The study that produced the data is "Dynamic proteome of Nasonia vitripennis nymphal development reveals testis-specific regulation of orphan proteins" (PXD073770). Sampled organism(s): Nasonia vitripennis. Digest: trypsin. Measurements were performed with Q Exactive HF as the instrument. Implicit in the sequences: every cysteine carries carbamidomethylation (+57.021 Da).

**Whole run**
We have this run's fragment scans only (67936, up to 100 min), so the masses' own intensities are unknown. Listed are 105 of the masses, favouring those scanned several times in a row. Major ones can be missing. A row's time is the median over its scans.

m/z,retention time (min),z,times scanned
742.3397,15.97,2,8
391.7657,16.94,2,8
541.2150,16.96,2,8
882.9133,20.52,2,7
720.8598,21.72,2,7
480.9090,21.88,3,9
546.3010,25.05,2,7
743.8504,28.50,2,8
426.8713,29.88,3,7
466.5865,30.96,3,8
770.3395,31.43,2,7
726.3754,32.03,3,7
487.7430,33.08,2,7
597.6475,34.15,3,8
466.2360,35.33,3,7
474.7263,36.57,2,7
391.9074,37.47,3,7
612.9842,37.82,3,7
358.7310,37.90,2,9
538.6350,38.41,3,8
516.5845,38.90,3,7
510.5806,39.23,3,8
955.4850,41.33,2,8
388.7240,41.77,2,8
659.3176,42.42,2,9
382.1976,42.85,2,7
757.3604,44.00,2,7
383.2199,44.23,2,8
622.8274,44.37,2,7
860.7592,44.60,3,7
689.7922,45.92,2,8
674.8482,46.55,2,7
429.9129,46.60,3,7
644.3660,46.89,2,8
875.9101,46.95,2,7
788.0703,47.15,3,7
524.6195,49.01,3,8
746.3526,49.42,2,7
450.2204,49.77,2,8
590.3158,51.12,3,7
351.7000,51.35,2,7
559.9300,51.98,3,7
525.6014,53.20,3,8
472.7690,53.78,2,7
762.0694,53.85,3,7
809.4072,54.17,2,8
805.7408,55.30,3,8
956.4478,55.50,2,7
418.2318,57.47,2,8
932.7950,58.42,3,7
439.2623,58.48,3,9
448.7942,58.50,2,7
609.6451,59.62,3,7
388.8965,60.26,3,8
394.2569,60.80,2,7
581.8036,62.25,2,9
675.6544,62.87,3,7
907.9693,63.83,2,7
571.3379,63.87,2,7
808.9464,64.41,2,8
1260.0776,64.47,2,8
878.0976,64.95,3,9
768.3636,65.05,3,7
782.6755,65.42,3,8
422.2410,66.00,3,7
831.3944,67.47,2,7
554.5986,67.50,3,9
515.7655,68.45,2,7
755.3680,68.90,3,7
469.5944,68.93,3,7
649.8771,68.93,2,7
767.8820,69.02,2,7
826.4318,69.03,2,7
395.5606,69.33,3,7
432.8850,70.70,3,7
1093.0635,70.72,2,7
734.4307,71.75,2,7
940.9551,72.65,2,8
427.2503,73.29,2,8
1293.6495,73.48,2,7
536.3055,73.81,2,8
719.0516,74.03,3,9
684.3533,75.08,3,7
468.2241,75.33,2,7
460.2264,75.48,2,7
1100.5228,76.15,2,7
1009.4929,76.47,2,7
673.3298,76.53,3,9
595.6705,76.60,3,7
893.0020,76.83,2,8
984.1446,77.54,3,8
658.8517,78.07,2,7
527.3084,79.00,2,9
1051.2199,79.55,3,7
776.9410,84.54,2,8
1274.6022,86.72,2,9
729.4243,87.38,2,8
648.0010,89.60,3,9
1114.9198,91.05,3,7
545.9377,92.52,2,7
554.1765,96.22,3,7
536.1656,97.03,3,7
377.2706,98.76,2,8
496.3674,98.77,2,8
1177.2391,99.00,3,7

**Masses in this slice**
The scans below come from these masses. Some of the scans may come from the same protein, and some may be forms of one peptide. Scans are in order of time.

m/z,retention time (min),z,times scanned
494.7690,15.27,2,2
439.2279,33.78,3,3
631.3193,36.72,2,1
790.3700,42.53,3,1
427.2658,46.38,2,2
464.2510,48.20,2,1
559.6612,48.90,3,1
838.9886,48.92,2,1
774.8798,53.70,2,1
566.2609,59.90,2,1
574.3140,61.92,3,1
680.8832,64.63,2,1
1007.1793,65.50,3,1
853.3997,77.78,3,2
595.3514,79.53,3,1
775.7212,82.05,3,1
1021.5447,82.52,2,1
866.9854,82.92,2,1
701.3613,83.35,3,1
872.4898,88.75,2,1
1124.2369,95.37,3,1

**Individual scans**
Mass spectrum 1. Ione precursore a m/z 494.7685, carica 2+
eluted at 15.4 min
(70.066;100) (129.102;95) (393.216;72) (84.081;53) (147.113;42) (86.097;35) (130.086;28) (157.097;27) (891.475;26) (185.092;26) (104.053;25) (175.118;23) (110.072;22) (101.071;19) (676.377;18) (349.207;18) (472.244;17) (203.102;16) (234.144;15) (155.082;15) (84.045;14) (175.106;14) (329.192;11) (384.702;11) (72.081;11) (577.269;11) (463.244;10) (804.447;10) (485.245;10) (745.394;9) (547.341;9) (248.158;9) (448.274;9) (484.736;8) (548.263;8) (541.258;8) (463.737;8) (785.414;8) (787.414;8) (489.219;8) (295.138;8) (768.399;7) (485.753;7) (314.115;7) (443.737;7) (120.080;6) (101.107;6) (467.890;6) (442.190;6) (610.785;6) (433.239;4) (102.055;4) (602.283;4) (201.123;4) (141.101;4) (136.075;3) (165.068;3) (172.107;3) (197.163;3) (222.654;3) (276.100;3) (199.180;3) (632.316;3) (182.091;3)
Interpreted peaks: [(147.113, "y1 +K"), (248.158, "y2 +T"), (349.207, "y3 +T"), (448.274, "y4 +V"), (547.341, "y5 +V"), (676.377, "y6 +E"), (804.447, "y7 +Q"), (891.475, "y8 +S"), (185.092, "b2 +PS"), (442.190, "b4 +QE"), (541.258, "b5 +V"), (129.102, "y1-H2O"), (130.086, "y1-NH3"), (787.414, "y7-NH3"), (295.138, "b3-H2O"), (157.097, "a2"), (485.753, "precursor-H2O++"), (70.066, "immonium P"), (72.081, "immonium V"), (84.045, "immonium E-H2O"), (84.081, "immonium K-NH3"), (101.071, "immonium Q"), (101.107, "immonium K"), (102.055, "immonium E")]
Match: PSQEVVTTK
ID confidence: confident

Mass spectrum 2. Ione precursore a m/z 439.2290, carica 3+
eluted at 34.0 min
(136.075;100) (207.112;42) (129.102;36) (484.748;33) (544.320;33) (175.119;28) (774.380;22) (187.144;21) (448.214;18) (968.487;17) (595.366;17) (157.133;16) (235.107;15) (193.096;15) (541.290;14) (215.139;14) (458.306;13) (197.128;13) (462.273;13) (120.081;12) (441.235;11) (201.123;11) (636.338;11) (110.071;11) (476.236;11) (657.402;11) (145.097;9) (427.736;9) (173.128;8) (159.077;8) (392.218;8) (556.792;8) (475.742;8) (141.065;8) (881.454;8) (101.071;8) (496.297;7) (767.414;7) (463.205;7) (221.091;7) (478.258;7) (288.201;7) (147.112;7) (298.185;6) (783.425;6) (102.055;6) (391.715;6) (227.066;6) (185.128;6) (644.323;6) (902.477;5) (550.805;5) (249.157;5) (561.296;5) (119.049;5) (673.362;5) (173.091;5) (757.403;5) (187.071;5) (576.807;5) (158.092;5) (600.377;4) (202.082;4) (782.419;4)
Interpreted peaks: [(175.119, "y1 +R"), (288.201, "y2 +I"), (458.306, "y4 +GI"), (595.366, "y5 +H"), (298.185, "y5++"), (767.414, "y7 +GD"), (881.454, "y8 +N"), (441.235, "y8++"), (968.487, "y9 +S"), (484.748, "y9++"), (541.290, "y10++ +I"), (576.807, "y11++ +A"), (235.107, "b2 +YA"), (158.092, "y1-NH3"), (475.742, "y9-H2O++"), (476.236, "y9-NH3++"), (207.112, "a2"), (157.133, "int. AI-CO"), (173.128, "int. IS-CO"), (185.128, "int. AI"), (201.123, "int. IS"), (202.082, "int. SN"), (110.071, "immonium H"), (136.075, "immonium Y")]
Match: YAISNGDHGIIR
ID confidence: confident

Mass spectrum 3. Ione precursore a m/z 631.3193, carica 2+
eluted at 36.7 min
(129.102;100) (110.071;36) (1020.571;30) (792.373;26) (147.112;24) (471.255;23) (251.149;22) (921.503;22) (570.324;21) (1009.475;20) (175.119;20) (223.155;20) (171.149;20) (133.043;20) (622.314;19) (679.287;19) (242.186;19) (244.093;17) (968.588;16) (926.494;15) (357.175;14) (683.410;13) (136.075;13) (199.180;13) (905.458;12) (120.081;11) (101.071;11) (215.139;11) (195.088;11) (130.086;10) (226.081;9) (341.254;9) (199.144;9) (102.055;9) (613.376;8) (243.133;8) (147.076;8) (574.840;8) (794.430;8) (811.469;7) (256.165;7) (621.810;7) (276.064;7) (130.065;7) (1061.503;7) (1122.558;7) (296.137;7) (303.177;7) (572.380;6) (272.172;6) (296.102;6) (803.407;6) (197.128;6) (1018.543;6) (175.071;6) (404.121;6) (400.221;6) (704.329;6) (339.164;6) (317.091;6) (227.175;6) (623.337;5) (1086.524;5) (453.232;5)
Interpreted peaks: [(147.112, "y1 +K"), (679.287, "y6"), (792.373, "y7 +L"), (905.458, "y8 +I"), (453.232, "y8++"), (1018.543, "y9 +I"), (244.093, "b2 +QD"), (357.175, "b3 +I"), (129.102, "y1-H2O"), (130.086, "y1-NH3"), (226.081, "b2-H2O"), (339.164, "b3-H2O"), (101.071, "a1"), (622.314, "precursor-H2O++"), (102.055, "immonium E")]
Match: QDIILSNSEDK
ID confidence: confident
Likely co-fragmented peptide: LKVSFDSPIKK, 2+, precursor 631.38. Ions: b2 242.186, b3 341.254, y5 572.380, y8 921.503, y9 1020.571

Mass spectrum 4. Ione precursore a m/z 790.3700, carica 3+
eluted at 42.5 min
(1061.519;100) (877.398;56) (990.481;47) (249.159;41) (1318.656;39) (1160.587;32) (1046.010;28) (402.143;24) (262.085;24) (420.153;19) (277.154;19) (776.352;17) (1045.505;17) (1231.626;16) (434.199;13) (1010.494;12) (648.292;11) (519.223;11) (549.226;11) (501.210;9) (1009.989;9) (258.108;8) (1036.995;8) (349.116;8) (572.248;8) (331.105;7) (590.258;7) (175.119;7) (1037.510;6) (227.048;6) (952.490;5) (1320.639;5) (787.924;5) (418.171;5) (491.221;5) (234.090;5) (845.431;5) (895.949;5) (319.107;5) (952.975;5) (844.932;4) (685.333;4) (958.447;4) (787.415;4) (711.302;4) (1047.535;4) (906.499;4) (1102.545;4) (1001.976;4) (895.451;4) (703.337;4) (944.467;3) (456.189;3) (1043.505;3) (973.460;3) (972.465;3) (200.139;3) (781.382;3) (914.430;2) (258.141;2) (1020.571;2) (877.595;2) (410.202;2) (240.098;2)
Interpreted peaks: -
Match: unidentified
Several fragments fit a peptide of similar m/z: TCSAVALTQVDSGDR, 2+, precursor 790.37. Ions: y1 175.119, b2 262.085, b3 349.116, b4 420.153, y4 434.199, b5 519.223, y5 549.226, b6 590.258, y6 648.292, y7 776.352, y8 877.398, y9 990.481, y10 1061.519, y11 1160.587, y12 1231.626, y13 1318.656

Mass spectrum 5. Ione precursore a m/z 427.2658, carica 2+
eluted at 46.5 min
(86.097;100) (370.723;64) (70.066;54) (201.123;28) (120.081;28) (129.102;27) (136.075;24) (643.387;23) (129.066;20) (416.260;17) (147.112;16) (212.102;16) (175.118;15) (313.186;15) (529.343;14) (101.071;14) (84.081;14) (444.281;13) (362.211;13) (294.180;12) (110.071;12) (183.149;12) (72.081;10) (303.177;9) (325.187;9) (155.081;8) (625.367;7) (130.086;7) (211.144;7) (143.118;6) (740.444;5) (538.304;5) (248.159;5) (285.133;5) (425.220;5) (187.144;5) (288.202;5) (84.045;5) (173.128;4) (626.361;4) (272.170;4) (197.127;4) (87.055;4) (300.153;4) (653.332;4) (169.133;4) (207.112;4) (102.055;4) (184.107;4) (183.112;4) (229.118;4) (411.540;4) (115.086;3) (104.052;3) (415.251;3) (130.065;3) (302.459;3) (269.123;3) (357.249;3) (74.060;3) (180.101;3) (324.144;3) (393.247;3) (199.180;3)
Interpreted peaks: [(175.118, "y1 +R"), (303.177, "y2 +Q"), (416.260, "y3 +I"), (529.343, "y4 +L"), (643.387, "y5 +N"), (740.444, "y6 +P"), (370.723, "y6++"), (211.144, "b2 +LP"), (325.187, "b3 +N"), (626.361, "y5-NH3"), (362.211, "y6-NH3++"), (183.149, "a2"), (184.107, "int. PN-CO"), (212.102, "int. PN"), (70.066, "immonium P"), (84.045, "immonium Q-NH3"), (86.097, "immonium L/I"), (87.055, "immonium N"), (101.071, "immonium Q")]
Match: LPNLIQR
ID confidence: confident

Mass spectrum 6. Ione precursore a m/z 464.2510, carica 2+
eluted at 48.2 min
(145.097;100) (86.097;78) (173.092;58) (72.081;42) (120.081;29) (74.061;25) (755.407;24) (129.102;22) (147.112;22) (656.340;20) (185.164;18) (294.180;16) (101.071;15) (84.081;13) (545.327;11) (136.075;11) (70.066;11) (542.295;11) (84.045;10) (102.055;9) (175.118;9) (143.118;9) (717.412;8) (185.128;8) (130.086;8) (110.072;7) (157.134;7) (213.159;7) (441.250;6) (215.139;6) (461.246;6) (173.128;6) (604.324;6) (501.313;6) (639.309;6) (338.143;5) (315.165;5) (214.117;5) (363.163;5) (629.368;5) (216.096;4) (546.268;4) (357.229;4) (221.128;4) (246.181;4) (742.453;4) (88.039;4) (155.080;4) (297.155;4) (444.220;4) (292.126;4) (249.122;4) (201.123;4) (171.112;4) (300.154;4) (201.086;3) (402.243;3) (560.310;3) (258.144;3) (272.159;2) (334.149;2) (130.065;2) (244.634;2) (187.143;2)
Interpreted peaks: [(147.112, "y1 +K"), (294.180, "y2 +F"), (441.250, "y3 +F"), (542.295, "y4 +T"), (656.340, "y5 +N"), (755.407, "y6 +V"), (173.092, "b2 +TA"), (272.159, "b3 +V"), (129.102, "y1-H2O"), (130.086, "y1-NH3"), (639.309, "y5-NH3"), (155.080, "b2-H2O"), (74.061, "a1"), (145.097, "a2"), (143.118, "int. AV-CO"), (171.112, "int. AV"), (214.117, "int. VN"), (216.096, "int. NT"), (221.128, "int. TF-CO"), (249.122, "int. TF"), (297.155, "int. VNT-H2O"), (315.165, "int. VNT"), (363.163, "int. NTF"), (72.081, "immonium V"), (84.081, "immonium K-NH3"), (120.081, "immonium F")]
Match: TAVNTFFK
ID confidence: confident

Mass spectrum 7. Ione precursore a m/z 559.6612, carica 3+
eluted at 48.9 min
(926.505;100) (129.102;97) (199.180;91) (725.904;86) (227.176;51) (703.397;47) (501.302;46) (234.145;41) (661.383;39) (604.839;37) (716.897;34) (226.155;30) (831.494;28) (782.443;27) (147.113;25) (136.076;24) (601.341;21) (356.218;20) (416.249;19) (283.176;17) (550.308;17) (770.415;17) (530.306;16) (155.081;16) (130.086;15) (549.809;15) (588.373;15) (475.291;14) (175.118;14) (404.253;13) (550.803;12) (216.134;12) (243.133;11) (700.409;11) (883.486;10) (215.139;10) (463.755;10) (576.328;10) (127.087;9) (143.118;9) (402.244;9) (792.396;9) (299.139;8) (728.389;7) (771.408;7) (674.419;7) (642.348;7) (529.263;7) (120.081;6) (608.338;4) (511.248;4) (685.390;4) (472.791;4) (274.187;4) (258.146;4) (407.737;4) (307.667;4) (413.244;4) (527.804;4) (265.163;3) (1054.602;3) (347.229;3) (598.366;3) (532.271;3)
Interpreted peaks: [(175.118, "y1 +R"), (274.187, "y2 +V"), (402.244, "y3 +Q"), (530.306, "y4 +Q"), (601.341, "y5 +A"), (700.409, "y6 +V"), (926.505, "y8 +PE"), (463.755, "y8++"), (1054.602, "y9 +K"), (527.804, "y9++"), (576.328, "y10++ +P"), (604.839, "y11++ +G"), (661.383, "y12++ +L"), (725.904, "y13++ +E"), (782.443, "y14++ +L"), (227.176, "b2 +LL"), (356.218, "b3 +E"), (716.897, "y13-H2O++"), (831.494, "b8-NH3"), (416.249, "b8-NH3++"), (199.180, "a2"), (127.087, "int. GP-CO"), (155.081, "int. GP"), (215.139, "int. LE-CO"), (226.155, "int. PK"), (243.133, "int. LE"), (283.176, "int. GPK")]
Match: LLELGPKPEVAQQVR
ID confidence: confident

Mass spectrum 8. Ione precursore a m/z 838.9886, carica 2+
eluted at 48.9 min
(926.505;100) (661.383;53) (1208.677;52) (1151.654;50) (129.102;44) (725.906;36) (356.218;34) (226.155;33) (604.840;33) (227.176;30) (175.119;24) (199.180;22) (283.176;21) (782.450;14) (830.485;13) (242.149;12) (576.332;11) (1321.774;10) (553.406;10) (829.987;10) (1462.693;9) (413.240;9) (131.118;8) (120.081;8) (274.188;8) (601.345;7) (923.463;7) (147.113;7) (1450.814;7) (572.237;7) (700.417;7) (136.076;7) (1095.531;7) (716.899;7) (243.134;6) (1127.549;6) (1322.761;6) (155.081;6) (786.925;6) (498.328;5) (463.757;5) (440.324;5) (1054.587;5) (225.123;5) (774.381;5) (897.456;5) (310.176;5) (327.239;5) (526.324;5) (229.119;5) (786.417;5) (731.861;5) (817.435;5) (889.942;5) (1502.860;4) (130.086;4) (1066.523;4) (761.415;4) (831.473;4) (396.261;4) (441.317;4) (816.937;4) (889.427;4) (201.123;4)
The same neutral mass as scan 7, in a different charge state and at about the same time. Recurring here: that scan's y6, y8, y8++, y10++, y11++, y12++, y13++ and y14++.
Interpreted peaks: [(175.119, "y1 +R"), (274.188, "y2 +V"), (601.345, "y5 +AQQ"), (700.417, "y6 +V"), (926.505, "y8 +PE"), (463.757, "y8++"), (1151.654, "y10 +PK"), (576.332, "y10++"), (1208.677, "y11 +G"), (604.840, "y11++"), (1321.774, "y12 +L"), (661.383, "y12++"), (1450.814, "y13 +E"), (725.906, "y13++"), (782.450, "y14++ +L"), (227.176, "b2 +LL"), (356.218, "b3 +E"), (526.324, "b5 +LG"), (1502.860, "b14"), (716.899, "y13-H2O++"), (199.180, "a2"), (498.328, "a5"), (829.987, "precursor-H2O++"), (830.485, "precursor-NH3++"), (155.081, "int. GP"), (201.123, "int. EV-CO"), (225.123, "int. LE-H2O"), (226.155, "int. PK"), (229.119, "int. EV"), (243.134, "int. LE"), (283.176, "int. GPK"), (396.261, "int. LGPK"), (413.240, "int. LELG")]
Match: LLELGPKPEVAQQVR
ID confidence: confident

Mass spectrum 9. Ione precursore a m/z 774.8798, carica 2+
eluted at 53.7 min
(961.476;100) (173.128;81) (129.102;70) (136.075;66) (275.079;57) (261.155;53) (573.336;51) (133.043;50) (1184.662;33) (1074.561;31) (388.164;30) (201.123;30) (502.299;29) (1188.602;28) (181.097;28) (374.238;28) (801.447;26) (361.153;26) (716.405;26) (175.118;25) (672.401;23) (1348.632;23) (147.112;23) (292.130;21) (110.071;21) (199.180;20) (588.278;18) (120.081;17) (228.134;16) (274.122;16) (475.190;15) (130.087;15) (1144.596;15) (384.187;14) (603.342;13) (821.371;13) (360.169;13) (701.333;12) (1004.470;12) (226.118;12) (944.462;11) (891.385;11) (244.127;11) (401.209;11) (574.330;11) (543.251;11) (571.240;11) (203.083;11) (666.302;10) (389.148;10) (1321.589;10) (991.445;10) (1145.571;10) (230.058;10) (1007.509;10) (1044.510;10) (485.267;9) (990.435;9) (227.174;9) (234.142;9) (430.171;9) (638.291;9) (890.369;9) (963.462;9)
Interpreted peaks: [(147.112, "y1 +K"), (261.155, "y2 +N"), (374.238, "y3 +I"), (502.299, "y4 +Q"), (573.336, "y5 +A"), (672.401, "y6 +V"), (801.447, "y7 +E"), (961.476, "y8 +C"), (1074.561, "y9 +I"), (1188.602, "y10 +N"), (1348.632, "y11 +C"), (201.123, "b2 +SI"), (361.153, "b3 +C"), (475.190, "b4 +N"), (588.278, "b5 +I"), (129.102, "y1-H2O"), (130.087, "y1-NH3"), (244.127, "y2-NH3"), (485.267, "y4-NH3"), (666.302, "y11-NH3++"), (173.128, "a2"), (228.134, "int. NI"), (274.122, "int. IC"), (275.079, "int. CN"), (388.164, "int. ICN"), (389.148, "int. CEV"), (133.043, "immonium C(cam)")]
Match: SICNICEVAQINK
ID confidence: confident

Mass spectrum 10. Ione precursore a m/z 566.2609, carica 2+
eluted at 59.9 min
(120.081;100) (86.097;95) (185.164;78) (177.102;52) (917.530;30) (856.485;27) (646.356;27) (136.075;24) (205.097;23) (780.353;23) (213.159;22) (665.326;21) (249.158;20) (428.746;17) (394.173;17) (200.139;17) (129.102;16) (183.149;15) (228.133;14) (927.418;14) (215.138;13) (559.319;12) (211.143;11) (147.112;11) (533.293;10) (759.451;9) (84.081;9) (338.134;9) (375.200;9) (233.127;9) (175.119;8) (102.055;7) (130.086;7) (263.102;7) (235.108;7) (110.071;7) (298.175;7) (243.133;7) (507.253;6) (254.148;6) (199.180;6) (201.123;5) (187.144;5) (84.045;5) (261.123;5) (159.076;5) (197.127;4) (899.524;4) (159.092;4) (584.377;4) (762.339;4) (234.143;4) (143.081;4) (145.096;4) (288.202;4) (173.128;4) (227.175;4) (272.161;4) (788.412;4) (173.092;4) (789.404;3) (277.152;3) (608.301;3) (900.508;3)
Interpreted peaks: [(147.112, "y1 +K"), (234.143, "y2 +S"), (394.173, "y3 +C"), (507.253, "y4 +I"), (608.301, "y5 +T"), (665.326, "y6 +G"), (780.353, "y7 +D"), (927.418, "y8 +F"), (205.097, "b2 +GF"), (129.102, "y1-H2O"), (130.086, "y1-NH3"), (762.339, "y7-H2O"), (177.102, "a2"), (159.076, "int. GT"), (187.144, "int. TI-CO"), (197.127, "int. TI-H2O"), (215.138, "int. TI"), (235.108, "int. FD-CO"), (254.148, "int. GTI-H2O"), (263.102, "int. FD"), (272.161, "int. GTI"), (84.081, "immonium K-NH3"), (86.097, "immonium L/I"), (120.081, "immonium F")]
Match: GFFDGTICSK
ID confidence: confident

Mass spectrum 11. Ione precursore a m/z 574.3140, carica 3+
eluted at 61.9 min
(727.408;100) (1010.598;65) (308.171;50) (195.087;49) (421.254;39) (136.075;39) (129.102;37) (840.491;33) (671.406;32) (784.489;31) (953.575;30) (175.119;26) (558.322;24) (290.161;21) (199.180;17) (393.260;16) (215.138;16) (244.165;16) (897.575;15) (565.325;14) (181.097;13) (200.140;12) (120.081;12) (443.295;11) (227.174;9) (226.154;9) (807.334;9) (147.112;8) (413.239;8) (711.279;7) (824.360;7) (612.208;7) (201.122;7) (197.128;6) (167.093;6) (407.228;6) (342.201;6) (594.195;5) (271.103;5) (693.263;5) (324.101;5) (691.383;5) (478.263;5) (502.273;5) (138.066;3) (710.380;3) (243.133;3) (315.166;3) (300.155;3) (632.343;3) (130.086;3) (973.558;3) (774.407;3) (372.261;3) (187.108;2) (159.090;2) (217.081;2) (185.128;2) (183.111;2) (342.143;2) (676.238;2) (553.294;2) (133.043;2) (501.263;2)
Interpreted peaks: [(147.112, "y1 +K"), (244.165, "y2 +P"), (372.261, "y3 +K"), (443.295, "y4 +A"), (558.322, "y5 +D"), (671.406, "y6 +I"), (784.489, "y7 +I"), (897.575, "y8 +I"), (324.101, "b2 +YC"), (612.208, "b5 +SNS"), (711.279, "b6 +V"), (824.360, "b7 +L"), (129.102, "y1-H2O"), (130.086, "y1-NH3"), (226.154, "y2-H2O"), (594.195, "b5-H2O"), (693.263, "b6-H2O"), (807.334, "b7-NH3"), (300.155, "int. IDA"), (315.166, "int. DAK"), (342.201, "int. IID"), (413.239, "int. IIDA"), (133.043, "immonium C(cam)"), (136.075, "immonium Y")]
Match: YCSNSVLIIIDAKPK
ID confidence: confident

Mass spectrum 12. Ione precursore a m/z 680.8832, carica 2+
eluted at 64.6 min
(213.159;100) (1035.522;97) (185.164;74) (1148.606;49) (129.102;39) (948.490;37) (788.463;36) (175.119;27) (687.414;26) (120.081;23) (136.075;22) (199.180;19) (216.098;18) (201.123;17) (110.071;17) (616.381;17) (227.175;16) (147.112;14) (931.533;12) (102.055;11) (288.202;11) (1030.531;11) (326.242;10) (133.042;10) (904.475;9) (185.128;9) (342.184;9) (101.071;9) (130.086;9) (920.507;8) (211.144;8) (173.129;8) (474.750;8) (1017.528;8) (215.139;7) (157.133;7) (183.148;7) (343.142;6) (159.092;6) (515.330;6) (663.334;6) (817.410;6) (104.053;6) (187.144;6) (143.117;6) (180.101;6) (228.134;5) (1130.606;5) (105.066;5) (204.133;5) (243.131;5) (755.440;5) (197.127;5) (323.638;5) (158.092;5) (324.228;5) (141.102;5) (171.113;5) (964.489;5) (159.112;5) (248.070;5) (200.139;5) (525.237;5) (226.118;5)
Interpreted peaks: [(175.119, "y1 +R"), (288.202, "y2 +L"), (515.330, "y4 +NI"), (616.381, "y5 +T"), (687.414, "y6 +A"), (788.463, "y7 +T"), (948.490, "y8 +C"), (474.750, "y8++"), (1035.522, "y9 +S"), (1148.606, "y10 +L"), (213.159, "b2 +VL"), (326.242, "b3 +L"), (158.092, "y1-NH3"), (1130.606, "y10-H2O"), (185.164, "a2"), (173.129, "int. LS-CO"), (199.180, "int. LL-CO"), (200.139, "int. NI-CO"), (201.123, "int. LS"), (216.098, "int. TN"), (227.175, "int. LL"), (228.134, "int. NI"), (248.070, "int. SC"), (133.042, "immonium C(cam)")]
Match: VLLSCTATNILR
ID confidence: confident

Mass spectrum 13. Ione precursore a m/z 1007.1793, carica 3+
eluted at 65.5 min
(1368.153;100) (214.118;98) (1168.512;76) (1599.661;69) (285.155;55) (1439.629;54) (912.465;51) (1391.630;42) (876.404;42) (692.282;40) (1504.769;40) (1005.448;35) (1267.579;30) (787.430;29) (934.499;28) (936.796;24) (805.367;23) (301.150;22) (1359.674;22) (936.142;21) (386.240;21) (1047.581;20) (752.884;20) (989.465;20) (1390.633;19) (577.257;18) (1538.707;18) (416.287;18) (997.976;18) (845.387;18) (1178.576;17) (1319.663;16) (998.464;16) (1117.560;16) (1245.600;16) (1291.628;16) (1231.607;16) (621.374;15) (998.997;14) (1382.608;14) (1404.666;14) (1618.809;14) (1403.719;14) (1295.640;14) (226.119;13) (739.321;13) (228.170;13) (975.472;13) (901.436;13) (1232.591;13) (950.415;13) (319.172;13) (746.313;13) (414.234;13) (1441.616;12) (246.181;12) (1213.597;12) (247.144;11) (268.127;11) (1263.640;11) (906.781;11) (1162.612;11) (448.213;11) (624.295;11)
Interpreted peaks: [(246.181, "y2 +VK"), (416.287, "y4 +AV"), (787.430, "y8"), (934.499, "y9 +F"), (1047.581, "y10 +L"), (1162.612, "y11 +D"), (1504.769, "y15"), (752.884, "y15++"), (1618.809, "y16 +N"), (1319.663, "y26++"), (912.465, "y27+++ +P"), (936.142, "y28+++ +A"), (214.118, "b2 +NV"), (285.155, "b3 +A"), (228.170, "y2-H2O"), (1359.674, "y27-NH3++"), (268.127, "b3-NH3"), (226.119, "int. APG")]
Match: NVAPGPSGLDDHLKNPGSTDLFGQADAVVK
ID confidence: probable
Likely co-fragmented peptide: IGSGVCGDVYEAIDEEGSR, 2+, precursor 1006.95. Ions: y3 319.172, b5 414.234, y4 448.213, y5 577.257, y6 692.282, b8 746.313, y7 805.367, b9 845.387, y8 876.404, y9 1005.448, y10 1168.512, y11 1267.579, y12 1382.608, y13 1439.629, y14 1599.661

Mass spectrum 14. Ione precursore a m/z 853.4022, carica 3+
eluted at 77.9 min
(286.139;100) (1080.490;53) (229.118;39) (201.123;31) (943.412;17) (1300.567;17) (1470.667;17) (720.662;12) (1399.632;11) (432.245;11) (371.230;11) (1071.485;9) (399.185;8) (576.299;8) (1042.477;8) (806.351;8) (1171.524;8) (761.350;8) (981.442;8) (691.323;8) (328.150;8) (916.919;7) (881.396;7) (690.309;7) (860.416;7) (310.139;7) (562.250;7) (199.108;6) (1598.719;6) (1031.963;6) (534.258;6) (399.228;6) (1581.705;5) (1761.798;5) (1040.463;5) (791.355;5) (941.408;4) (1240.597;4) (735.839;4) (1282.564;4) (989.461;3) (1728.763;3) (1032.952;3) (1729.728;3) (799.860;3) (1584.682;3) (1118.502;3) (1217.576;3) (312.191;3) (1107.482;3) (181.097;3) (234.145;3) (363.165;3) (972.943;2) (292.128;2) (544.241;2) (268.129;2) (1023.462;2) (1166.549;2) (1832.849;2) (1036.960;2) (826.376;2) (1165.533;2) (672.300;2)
Interpreted peaks: [(234.145, "y2 +SK"), (432.245, "y4 +PT"), (576.299, "y6 +GS"), (691.323, "y7 +D"), (806.351, "y8 +D"), (943.412, "y9 +H"), (1042.477, "y10 +V"), (1171.524, "y11 +E"), (1300.567, "y12 +E"), (1399.632, "y13 +V"), (1470.667, "y14 +A"), (735.839, "y14++"), (1598.719, "y15 +Q"), (799.860, "y15++"), (1761.798, "y16 +Y"), (881.396, "y16++"), (916.919, "y17++ +A"), (981.442, "y18++ +E"), (1031.963, "y19++ +T"), (1080.490, "y20++ +P"), (1165.533, "y22++ +GL"), (229.118, "b2 +DL"), (286.139, "b3 +G"), (399.228, "b4 +L"), (1282.564, "y12-H2O"), (1581.705, "y15-NH3"), (791.355, "y15-NH3++"), (268.129, "b3-H2O"), (201.123, "a2"), (371.230, "a4"), (181.097, "int. PT-H2O"), (199.108, "int. PT"), (292.128, "int. YQ"), (310.139, "int. PTE-H2O"), (312.191, "int. LPT"), (328.150, "int. PTE"), (363.165, "int. AYQ"), (399.185, "int. PTEA"), (562.250, "int. PTEAY"), (690.309, "int. PTEAYQ")]
Match: DLGLPTEAYQAVEEVHDDGSPTSK
ID confidence: confident

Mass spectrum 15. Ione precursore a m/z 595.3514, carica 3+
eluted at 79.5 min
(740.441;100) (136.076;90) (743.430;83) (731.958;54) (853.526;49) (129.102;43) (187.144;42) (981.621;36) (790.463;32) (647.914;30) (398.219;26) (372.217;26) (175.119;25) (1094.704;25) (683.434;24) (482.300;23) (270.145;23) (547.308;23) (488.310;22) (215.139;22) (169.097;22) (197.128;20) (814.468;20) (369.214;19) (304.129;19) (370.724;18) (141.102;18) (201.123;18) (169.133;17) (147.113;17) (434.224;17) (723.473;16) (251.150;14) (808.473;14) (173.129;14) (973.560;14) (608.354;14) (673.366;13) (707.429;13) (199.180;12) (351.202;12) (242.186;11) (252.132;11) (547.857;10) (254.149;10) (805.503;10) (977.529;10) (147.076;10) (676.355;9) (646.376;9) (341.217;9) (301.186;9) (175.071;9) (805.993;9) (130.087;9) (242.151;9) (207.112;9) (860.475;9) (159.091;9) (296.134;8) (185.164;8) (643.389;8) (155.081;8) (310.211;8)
Compared with scan 5, the neutral mass is about 930.52 Da heavier. Shared peaks include scan 5's y1, y5, y6 and y6++.
Interpreted peaks: [(175.119, "y1 +R"), (643.389, "y5"), (740.441, "y6 +P"), (370.724, "y6++"), (853.526, "y7 +L"), (981.621, "y8 +K"), (1094.704, "y9 +L"), (547.857, "y9++"), (647.914, "y11++ +TV"), (683.434, "y12++ +A"), (731.958, "y13++ +P"), (488.310, "y13+++"), (175.071, "b2 +SS"), (304.129, "b3-H2O"), (147.076, "a2"), (252.132, "int. PAT-H2O"), (270.145, "int. PAT"), (341.217, "int. NLI"), (369.214, "int. PATV"), (482.300, "int. PATVL")]
Match: SSFPATVLKLPNLIQR
ID confidence: confident
Likely co-fragmented peptide: IHFPLVTYAPVISAEK, 3+, precursor 595.67. Ions: y1 147.113, b2 251.150, b3 398.219, y4 434.224, y5 547.308, b5 608.354, y6 646.376, b6 707.429, y7 743.430, b7 808.473, y8 814.468, y9 977.529

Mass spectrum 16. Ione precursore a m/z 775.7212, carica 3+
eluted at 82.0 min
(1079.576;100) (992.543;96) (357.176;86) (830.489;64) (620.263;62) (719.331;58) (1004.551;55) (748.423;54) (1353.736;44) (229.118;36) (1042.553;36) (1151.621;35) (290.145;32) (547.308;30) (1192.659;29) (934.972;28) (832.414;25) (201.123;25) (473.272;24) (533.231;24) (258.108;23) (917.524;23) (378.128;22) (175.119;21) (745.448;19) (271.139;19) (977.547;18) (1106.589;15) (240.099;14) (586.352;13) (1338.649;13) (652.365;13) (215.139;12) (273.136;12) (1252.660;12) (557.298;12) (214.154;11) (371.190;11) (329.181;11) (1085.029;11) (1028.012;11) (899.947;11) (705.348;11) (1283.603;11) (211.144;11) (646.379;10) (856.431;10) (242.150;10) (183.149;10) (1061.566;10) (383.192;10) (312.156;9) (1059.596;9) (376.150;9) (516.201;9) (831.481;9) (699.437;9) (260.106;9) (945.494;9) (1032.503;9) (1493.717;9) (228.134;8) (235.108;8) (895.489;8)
Interpreted peaks: [(175.119, "y1 +R"), (290.145, "y2 +D"), (533.231, "y5 +GAD"), (620.263, "y6 +S"), (719.331, "y7 +V"), (832.414, "y8 +I"), (945.494, "y9 +L"), (1042.553, "y10 +P"), (1353.736, "y13 +PTL"), (934.972, "y17++"), (1028.012, "y18++ +W"), (1085.029, "y19++ +N"), (271.139, "b3 +GVN"), (1283.603, "b11"), (516.201, "y5-NH3")]
Match: GVNWACFHPTLPLIVSGADDR
ID confidence: confident
Likely co-fragmented peptide: LAMQEFMILPTGAK, 2+, precursor 775.41. Ions: y5 473.272, y6 586.352, y7 699.437, y9 977.547, y10 1106.589

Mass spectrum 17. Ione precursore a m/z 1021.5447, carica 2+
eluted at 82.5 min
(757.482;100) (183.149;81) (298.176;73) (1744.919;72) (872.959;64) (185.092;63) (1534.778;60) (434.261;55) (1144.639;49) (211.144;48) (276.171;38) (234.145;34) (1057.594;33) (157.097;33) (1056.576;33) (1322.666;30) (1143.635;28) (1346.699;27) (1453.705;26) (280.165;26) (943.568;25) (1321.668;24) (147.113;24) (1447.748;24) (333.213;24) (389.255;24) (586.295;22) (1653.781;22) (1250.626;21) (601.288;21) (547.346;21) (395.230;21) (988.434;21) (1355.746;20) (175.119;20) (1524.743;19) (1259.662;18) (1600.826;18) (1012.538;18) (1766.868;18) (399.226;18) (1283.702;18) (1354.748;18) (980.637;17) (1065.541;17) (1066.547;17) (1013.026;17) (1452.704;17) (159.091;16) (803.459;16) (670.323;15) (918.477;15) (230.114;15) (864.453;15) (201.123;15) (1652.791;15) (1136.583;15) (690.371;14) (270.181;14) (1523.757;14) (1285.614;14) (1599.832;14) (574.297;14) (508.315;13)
Interpreted peaks: [(147.113, "y1 +K"), (234.145, "y2 +S"), (333.213, "y3 +V"), (434.261, "y4 +T"), (547.346, "y5 +L"), (757.482, "y7 +PL"), (943.568, "y8 +W"), (1057.594, "y9 +N"), (1144.639, "y10 +S"), (1259.662, "y11 +D"), (1346.699, "y12 +S"), (1447.748, "y13 +T"), (1534.778, "y14 +S"), (1744.919, "y16 +PI"), (872.959, "y16++"), (185.092, "b2 +SP"), (298.176, "b3 +I"), (395.230, "b4 +P"), (508.315, "b5 +I"), (1285.614, "b12"), (864.453, "y16-NH3++"), (280.165, "b3-H2O"), (157.097, "a2"), (270.181, "a3"), (1012.538, "precursor-H2O++"), (1013.026, "precursor-NH3++"), (183.149, "int. PI-CO"), (201.123, "int. IS"), (211.144, "int. PI"), (399.226, "int. PIST"), (601.288, "int. PISTSD"), (159.091, "immonium W")]
Match: SPIPISTSDSNWPLLTVSK
ID confidence: confident
Likely co-fragmented peptide: QTIVNMANLGLNVVVEGNR, 2+, precursor 1021.04. Ions: y1 175.119, b2 230.114, y5 574.297, y10 1056.576, y12 1283.702, y13 1354.748, y15 1599.832

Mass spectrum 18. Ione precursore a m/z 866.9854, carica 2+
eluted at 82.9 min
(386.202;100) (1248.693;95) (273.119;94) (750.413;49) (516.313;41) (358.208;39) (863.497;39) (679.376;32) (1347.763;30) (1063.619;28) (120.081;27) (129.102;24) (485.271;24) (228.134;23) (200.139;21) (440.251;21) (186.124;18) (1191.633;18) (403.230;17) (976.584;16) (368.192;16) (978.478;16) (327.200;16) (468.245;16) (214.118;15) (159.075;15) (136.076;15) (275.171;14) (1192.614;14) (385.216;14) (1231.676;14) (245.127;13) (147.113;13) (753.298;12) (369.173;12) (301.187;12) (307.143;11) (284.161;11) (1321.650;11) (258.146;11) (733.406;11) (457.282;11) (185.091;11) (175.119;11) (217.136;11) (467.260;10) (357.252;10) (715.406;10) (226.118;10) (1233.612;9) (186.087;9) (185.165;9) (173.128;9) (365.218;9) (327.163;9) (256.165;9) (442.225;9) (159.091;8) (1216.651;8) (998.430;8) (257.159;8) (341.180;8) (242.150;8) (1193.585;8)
Interpreted peaks: [(147.113, "y1 +K"), (275.171, "y2 +Q"), (403.230, "y3 +Q"), (516.313, "y4 +L"), (679.376, "y5 +Y"), (750.413, "y6 +A"), (863.497, "y7 +I"), (976.584, "y8 +I"), (1063.619, "y9 +S"), (1248.693, "y11 +GQ"), (1347.763, "y12 +V"), (159.075, "b2 +SA"), (273.119, "b3 +N"), (386.202, "b4 +L"), (485.271, "b5 +V"), (129.102, "y1-H2O"), (257.159, "y2-H2O"), (258.146, "y2-NH3"), (385.216, "y3-H2O"), (1231.676, "y11-NH3"), (368.192, "b4-H2O"), (369.173, "b4-NH3"), (467.260, "b5-H2O"), (468.245, "b5-NH3"), (245.127, "a3"), (358.208, "a4"), (186.087, "int. AN"), (200.139, "int. NL-CO"), (228.134, "int. NL"), (242.150, "int. LQ"), (327.200, "int. NLV"), (136.076, "immonium Y")]
Match: SANLVGQSIIAYLQQK
ID confidence: confident

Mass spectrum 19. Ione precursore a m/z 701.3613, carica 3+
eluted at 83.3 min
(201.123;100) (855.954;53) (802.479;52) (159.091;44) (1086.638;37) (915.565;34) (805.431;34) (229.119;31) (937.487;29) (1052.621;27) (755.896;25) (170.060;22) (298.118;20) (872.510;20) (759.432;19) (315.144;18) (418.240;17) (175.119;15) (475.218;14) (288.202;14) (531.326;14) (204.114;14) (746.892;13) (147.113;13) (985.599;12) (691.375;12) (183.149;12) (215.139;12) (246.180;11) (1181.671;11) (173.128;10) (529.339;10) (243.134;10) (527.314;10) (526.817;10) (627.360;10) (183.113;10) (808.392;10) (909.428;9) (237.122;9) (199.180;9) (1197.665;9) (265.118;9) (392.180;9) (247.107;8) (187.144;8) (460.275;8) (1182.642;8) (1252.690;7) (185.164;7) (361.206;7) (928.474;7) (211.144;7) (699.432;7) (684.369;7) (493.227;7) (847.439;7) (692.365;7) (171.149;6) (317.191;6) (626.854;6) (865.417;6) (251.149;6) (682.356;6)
Interpreted peaks: [(175.119, "y1 +R"), (317.191, "y3 +AA"), (418.240, "y4 +T"), (531.326, "y5 +I"), (802.479, "y8 +TGL"), (915.565, "y9 +L"), (1052.621, "y10 +H"), (526.817, "y10++"), (1181.671, "y11 +E"), (1252.690, "y12 +A"), (626.854, "y12++"), (691.375, "y13++ +E"), (755.896, "y14++ +E"), (805.431, "y15++ +V"), (855.954, "y16++ +T"), (937.487, "y17++ +Y"), (229.119, "b2 +DL"), (392.180, "b3 +Y"), (493.227, "b4 +T"), (746.892, "y14-H2O++"), (847.439, "y16-NH3++"), (928.474, "y17-H2O++"), (475.218, "b4-H2O"), (201.123, "a2"), (187.144, "int. LT-CO"), (215.139, "int. LT"), (237.122, "int. YT-CO"), (247.107, "int. YT-H2O"), (251.149, "int. HL"), (265.118, "int. YT"), (527.314, "y10++ 13C"), (627.360, "y12++ 13C")]
Match: DLYTVEEAEHLTGLITAAR
ID confidence: confident
Likely co-fragmented peptide: WQTLIEAVVDVK, 2+, precursor 700.89. Ions: y1 147.113, y2 246.180, b2 315.144, y3 361.206, y4 460.275, y8 872.510, y9 985.599, y10 1086.638

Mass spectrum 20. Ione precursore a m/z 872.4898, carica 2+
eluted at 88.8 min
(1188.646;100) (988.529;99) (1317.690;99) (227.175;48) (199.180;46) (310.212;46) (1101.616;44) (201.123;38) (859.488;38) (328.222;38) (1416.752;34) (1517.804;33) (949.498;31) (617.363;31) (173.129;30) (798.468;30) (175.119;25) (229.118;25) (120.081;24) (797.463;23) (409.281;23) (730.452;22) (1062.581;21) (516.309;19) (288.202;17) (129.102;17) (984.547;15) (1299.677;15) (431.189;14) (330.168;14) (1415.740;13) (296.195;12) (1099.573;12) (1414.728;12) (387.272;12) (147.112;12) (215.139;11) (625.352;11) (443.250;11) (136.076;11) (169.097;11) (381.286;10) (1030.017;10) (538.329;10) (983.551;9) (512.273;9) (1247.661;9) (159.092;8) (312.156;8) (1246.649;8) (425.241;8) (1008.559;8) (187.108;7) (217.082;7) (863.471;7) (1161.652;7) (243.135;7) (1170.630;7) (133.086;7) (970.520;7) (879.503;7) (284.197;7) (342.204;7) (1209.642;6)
Interpreted peaks: [(175.119, "y1 +R"), (288.202, "y2 +L"), (387.272, "y3 +V"), (516.309, "y4 +E"), (617.363, "y5 +T"), (730.452, "y6 +I"), (859.488, "y7 +E"), (988.529, "y8 +E"), (1101.616, "y9 +I"), (1188.646, "y10 +S"), (1317.690, "y11 +E"), (1416.752, "y12 +V"), (1517.804, "y13 +T"), (227.175, "b2 +LL"), (328.222, "b3 +T"), (970.520, "y8-H2O"), (1170.630, "y10-H2O"), (1299.677, "y11-H2O"), (310.212, "b3-H2O"), (409.281, "b4-H2O"), (538.329, "b5-H2O"), (625.352, "b6-H2O"), (199.180, "a2"), (173.129, "int. TV-CO"), (201.123, "int. TV"), (215.139, "int. LT"), (217.082, "int. ES"), (243.135, "int. IE"), (312.156, "int. TVE-H2O"), (330.168, "int. TVE"), (443.250, "int. LTVE")]
Match: LLTVESIEEITEVLR
ID confidence: confident
Likely co-fragmented peptide: DLLDQVLPQLYAETK, 2+, precursor 873.47. Ions: y1 147.112, b2 229.118, b3 342.204, y8 949.498, y9 1062.581, y10 1161.652

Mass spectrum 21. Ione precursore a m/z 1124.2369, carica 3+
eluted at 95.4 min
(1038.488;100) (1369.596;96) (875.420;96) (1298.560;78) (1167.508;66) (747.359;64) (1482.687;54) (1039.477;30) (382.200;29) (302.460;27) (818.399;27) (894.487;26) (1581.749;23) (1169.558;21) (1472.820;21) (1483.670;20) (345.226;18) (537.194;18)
Interpreted peaks: -
Match: no peptide assigned

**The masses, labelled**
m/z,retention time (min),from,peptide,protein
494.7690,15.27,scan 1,PSQEVVTTK,26S proteasome non-ATPase regulatory subunit 7 (A0A7M7H5H6)
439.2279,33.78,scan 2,YAISNGDHGIIR,Coatomer subunit alpha (A0A7M7H8T3)
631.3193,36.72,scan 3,QDIILSNSEDK,Coatomer subunit alpha (A0A7M7H8T3)
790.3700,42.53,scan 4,unassigned,-
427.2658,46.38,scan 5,LPNLIQR,Coatomer subunit alpha (A0A7M7H8T3)
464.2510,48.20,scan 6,TAVNTFFK,Coatomer subunit alpha (A0A7M7H8T3)
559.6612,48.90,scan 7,LLELGPKPEVAQQVR,Coatomer subunit alpha (A0A7M7H8T3)
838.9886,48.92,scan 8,LLELGPKPEVAQQVR,Coatomer subunit alpha (A0A7M7H8T3)
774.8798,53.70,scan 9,SICNICEVAQINK,Coatomer subunit alpha (A0A7M7H8T3)
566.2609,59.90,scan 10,GFFDGTICSK,Coatomer subunit alpha (A0A7M7H8T3)
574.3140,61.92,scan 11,YCSNSVLIIIDAKPK,26S proteasome non-ATPase regulatory subunit 7 (A0A7M7H5H6)
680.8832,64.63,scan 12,VLLSCTATNILR,Krueppel homolog 2 (A0A7M7G176)
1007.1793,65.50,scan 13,NVAPGPSGLDDHLKNPGSTDLFGQADAVVK,Coatomer subunit alpha (A0A7M7H8T3)
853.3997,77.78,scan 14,DLGLPTEAYQAVEEVHDDGSPTSK,26S proteasome non-ATPase regulatory subunit 7 (A0A7M7H5H6)
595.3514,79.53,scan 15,SSFPATVLKLPNLIQR,Coatomer subunit alpha (A0A7M7H8T3)
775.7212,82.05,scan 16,GVNWACFHPTLPLIVSGADDR,Coatomer subunit alpha (A0A7M7H8T3)
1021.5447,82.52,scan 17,SPIPISTSDSNWPLLTVSK,Coatomer subunit alpha (A0A7M7H8T3)
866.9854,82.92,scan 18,SANLVGQSIIAYLQQK,Coatomer subunit alpha (A0A7M7H8T3)
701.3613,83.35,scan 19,DLYTVEEAEHLTGLITAAR,protein O-GlcNAcase (A0A7M7G462)
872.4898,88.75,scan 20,LLTVESIEEITEVLR,protein O-GlcNAcase (A0A7M7G462)
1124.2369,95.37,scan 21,unassigned,-

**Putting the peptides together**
- Scans 1, 11 and 14: 3 peptides of 26S proteasome non-ATPase regulatory subunit 7 (100114199, A0A7M7H5H6). These scans cover residues 2-10 and 118-156 of its 317 residues.
- Scans 2, 3, 5, 6, 7, 8, 9, 10, 13, 15, 16, 17 and 18: 12 peptides of Coatomer subunit alpha (A0A7M7H8T3). These scans cover residues 171-200, 209-229, 263-273, 554-565, 620-635, 798-826, 991-1006, 1104-1111, 1125-1139 and 1196-1208 of its 1221 residues.
- Scans 19 and 20: 2 peptides of protein O-GlcNAcase (A0A7M7G462). These scans cover residues 66-84 and 214-228 of its 954 residues.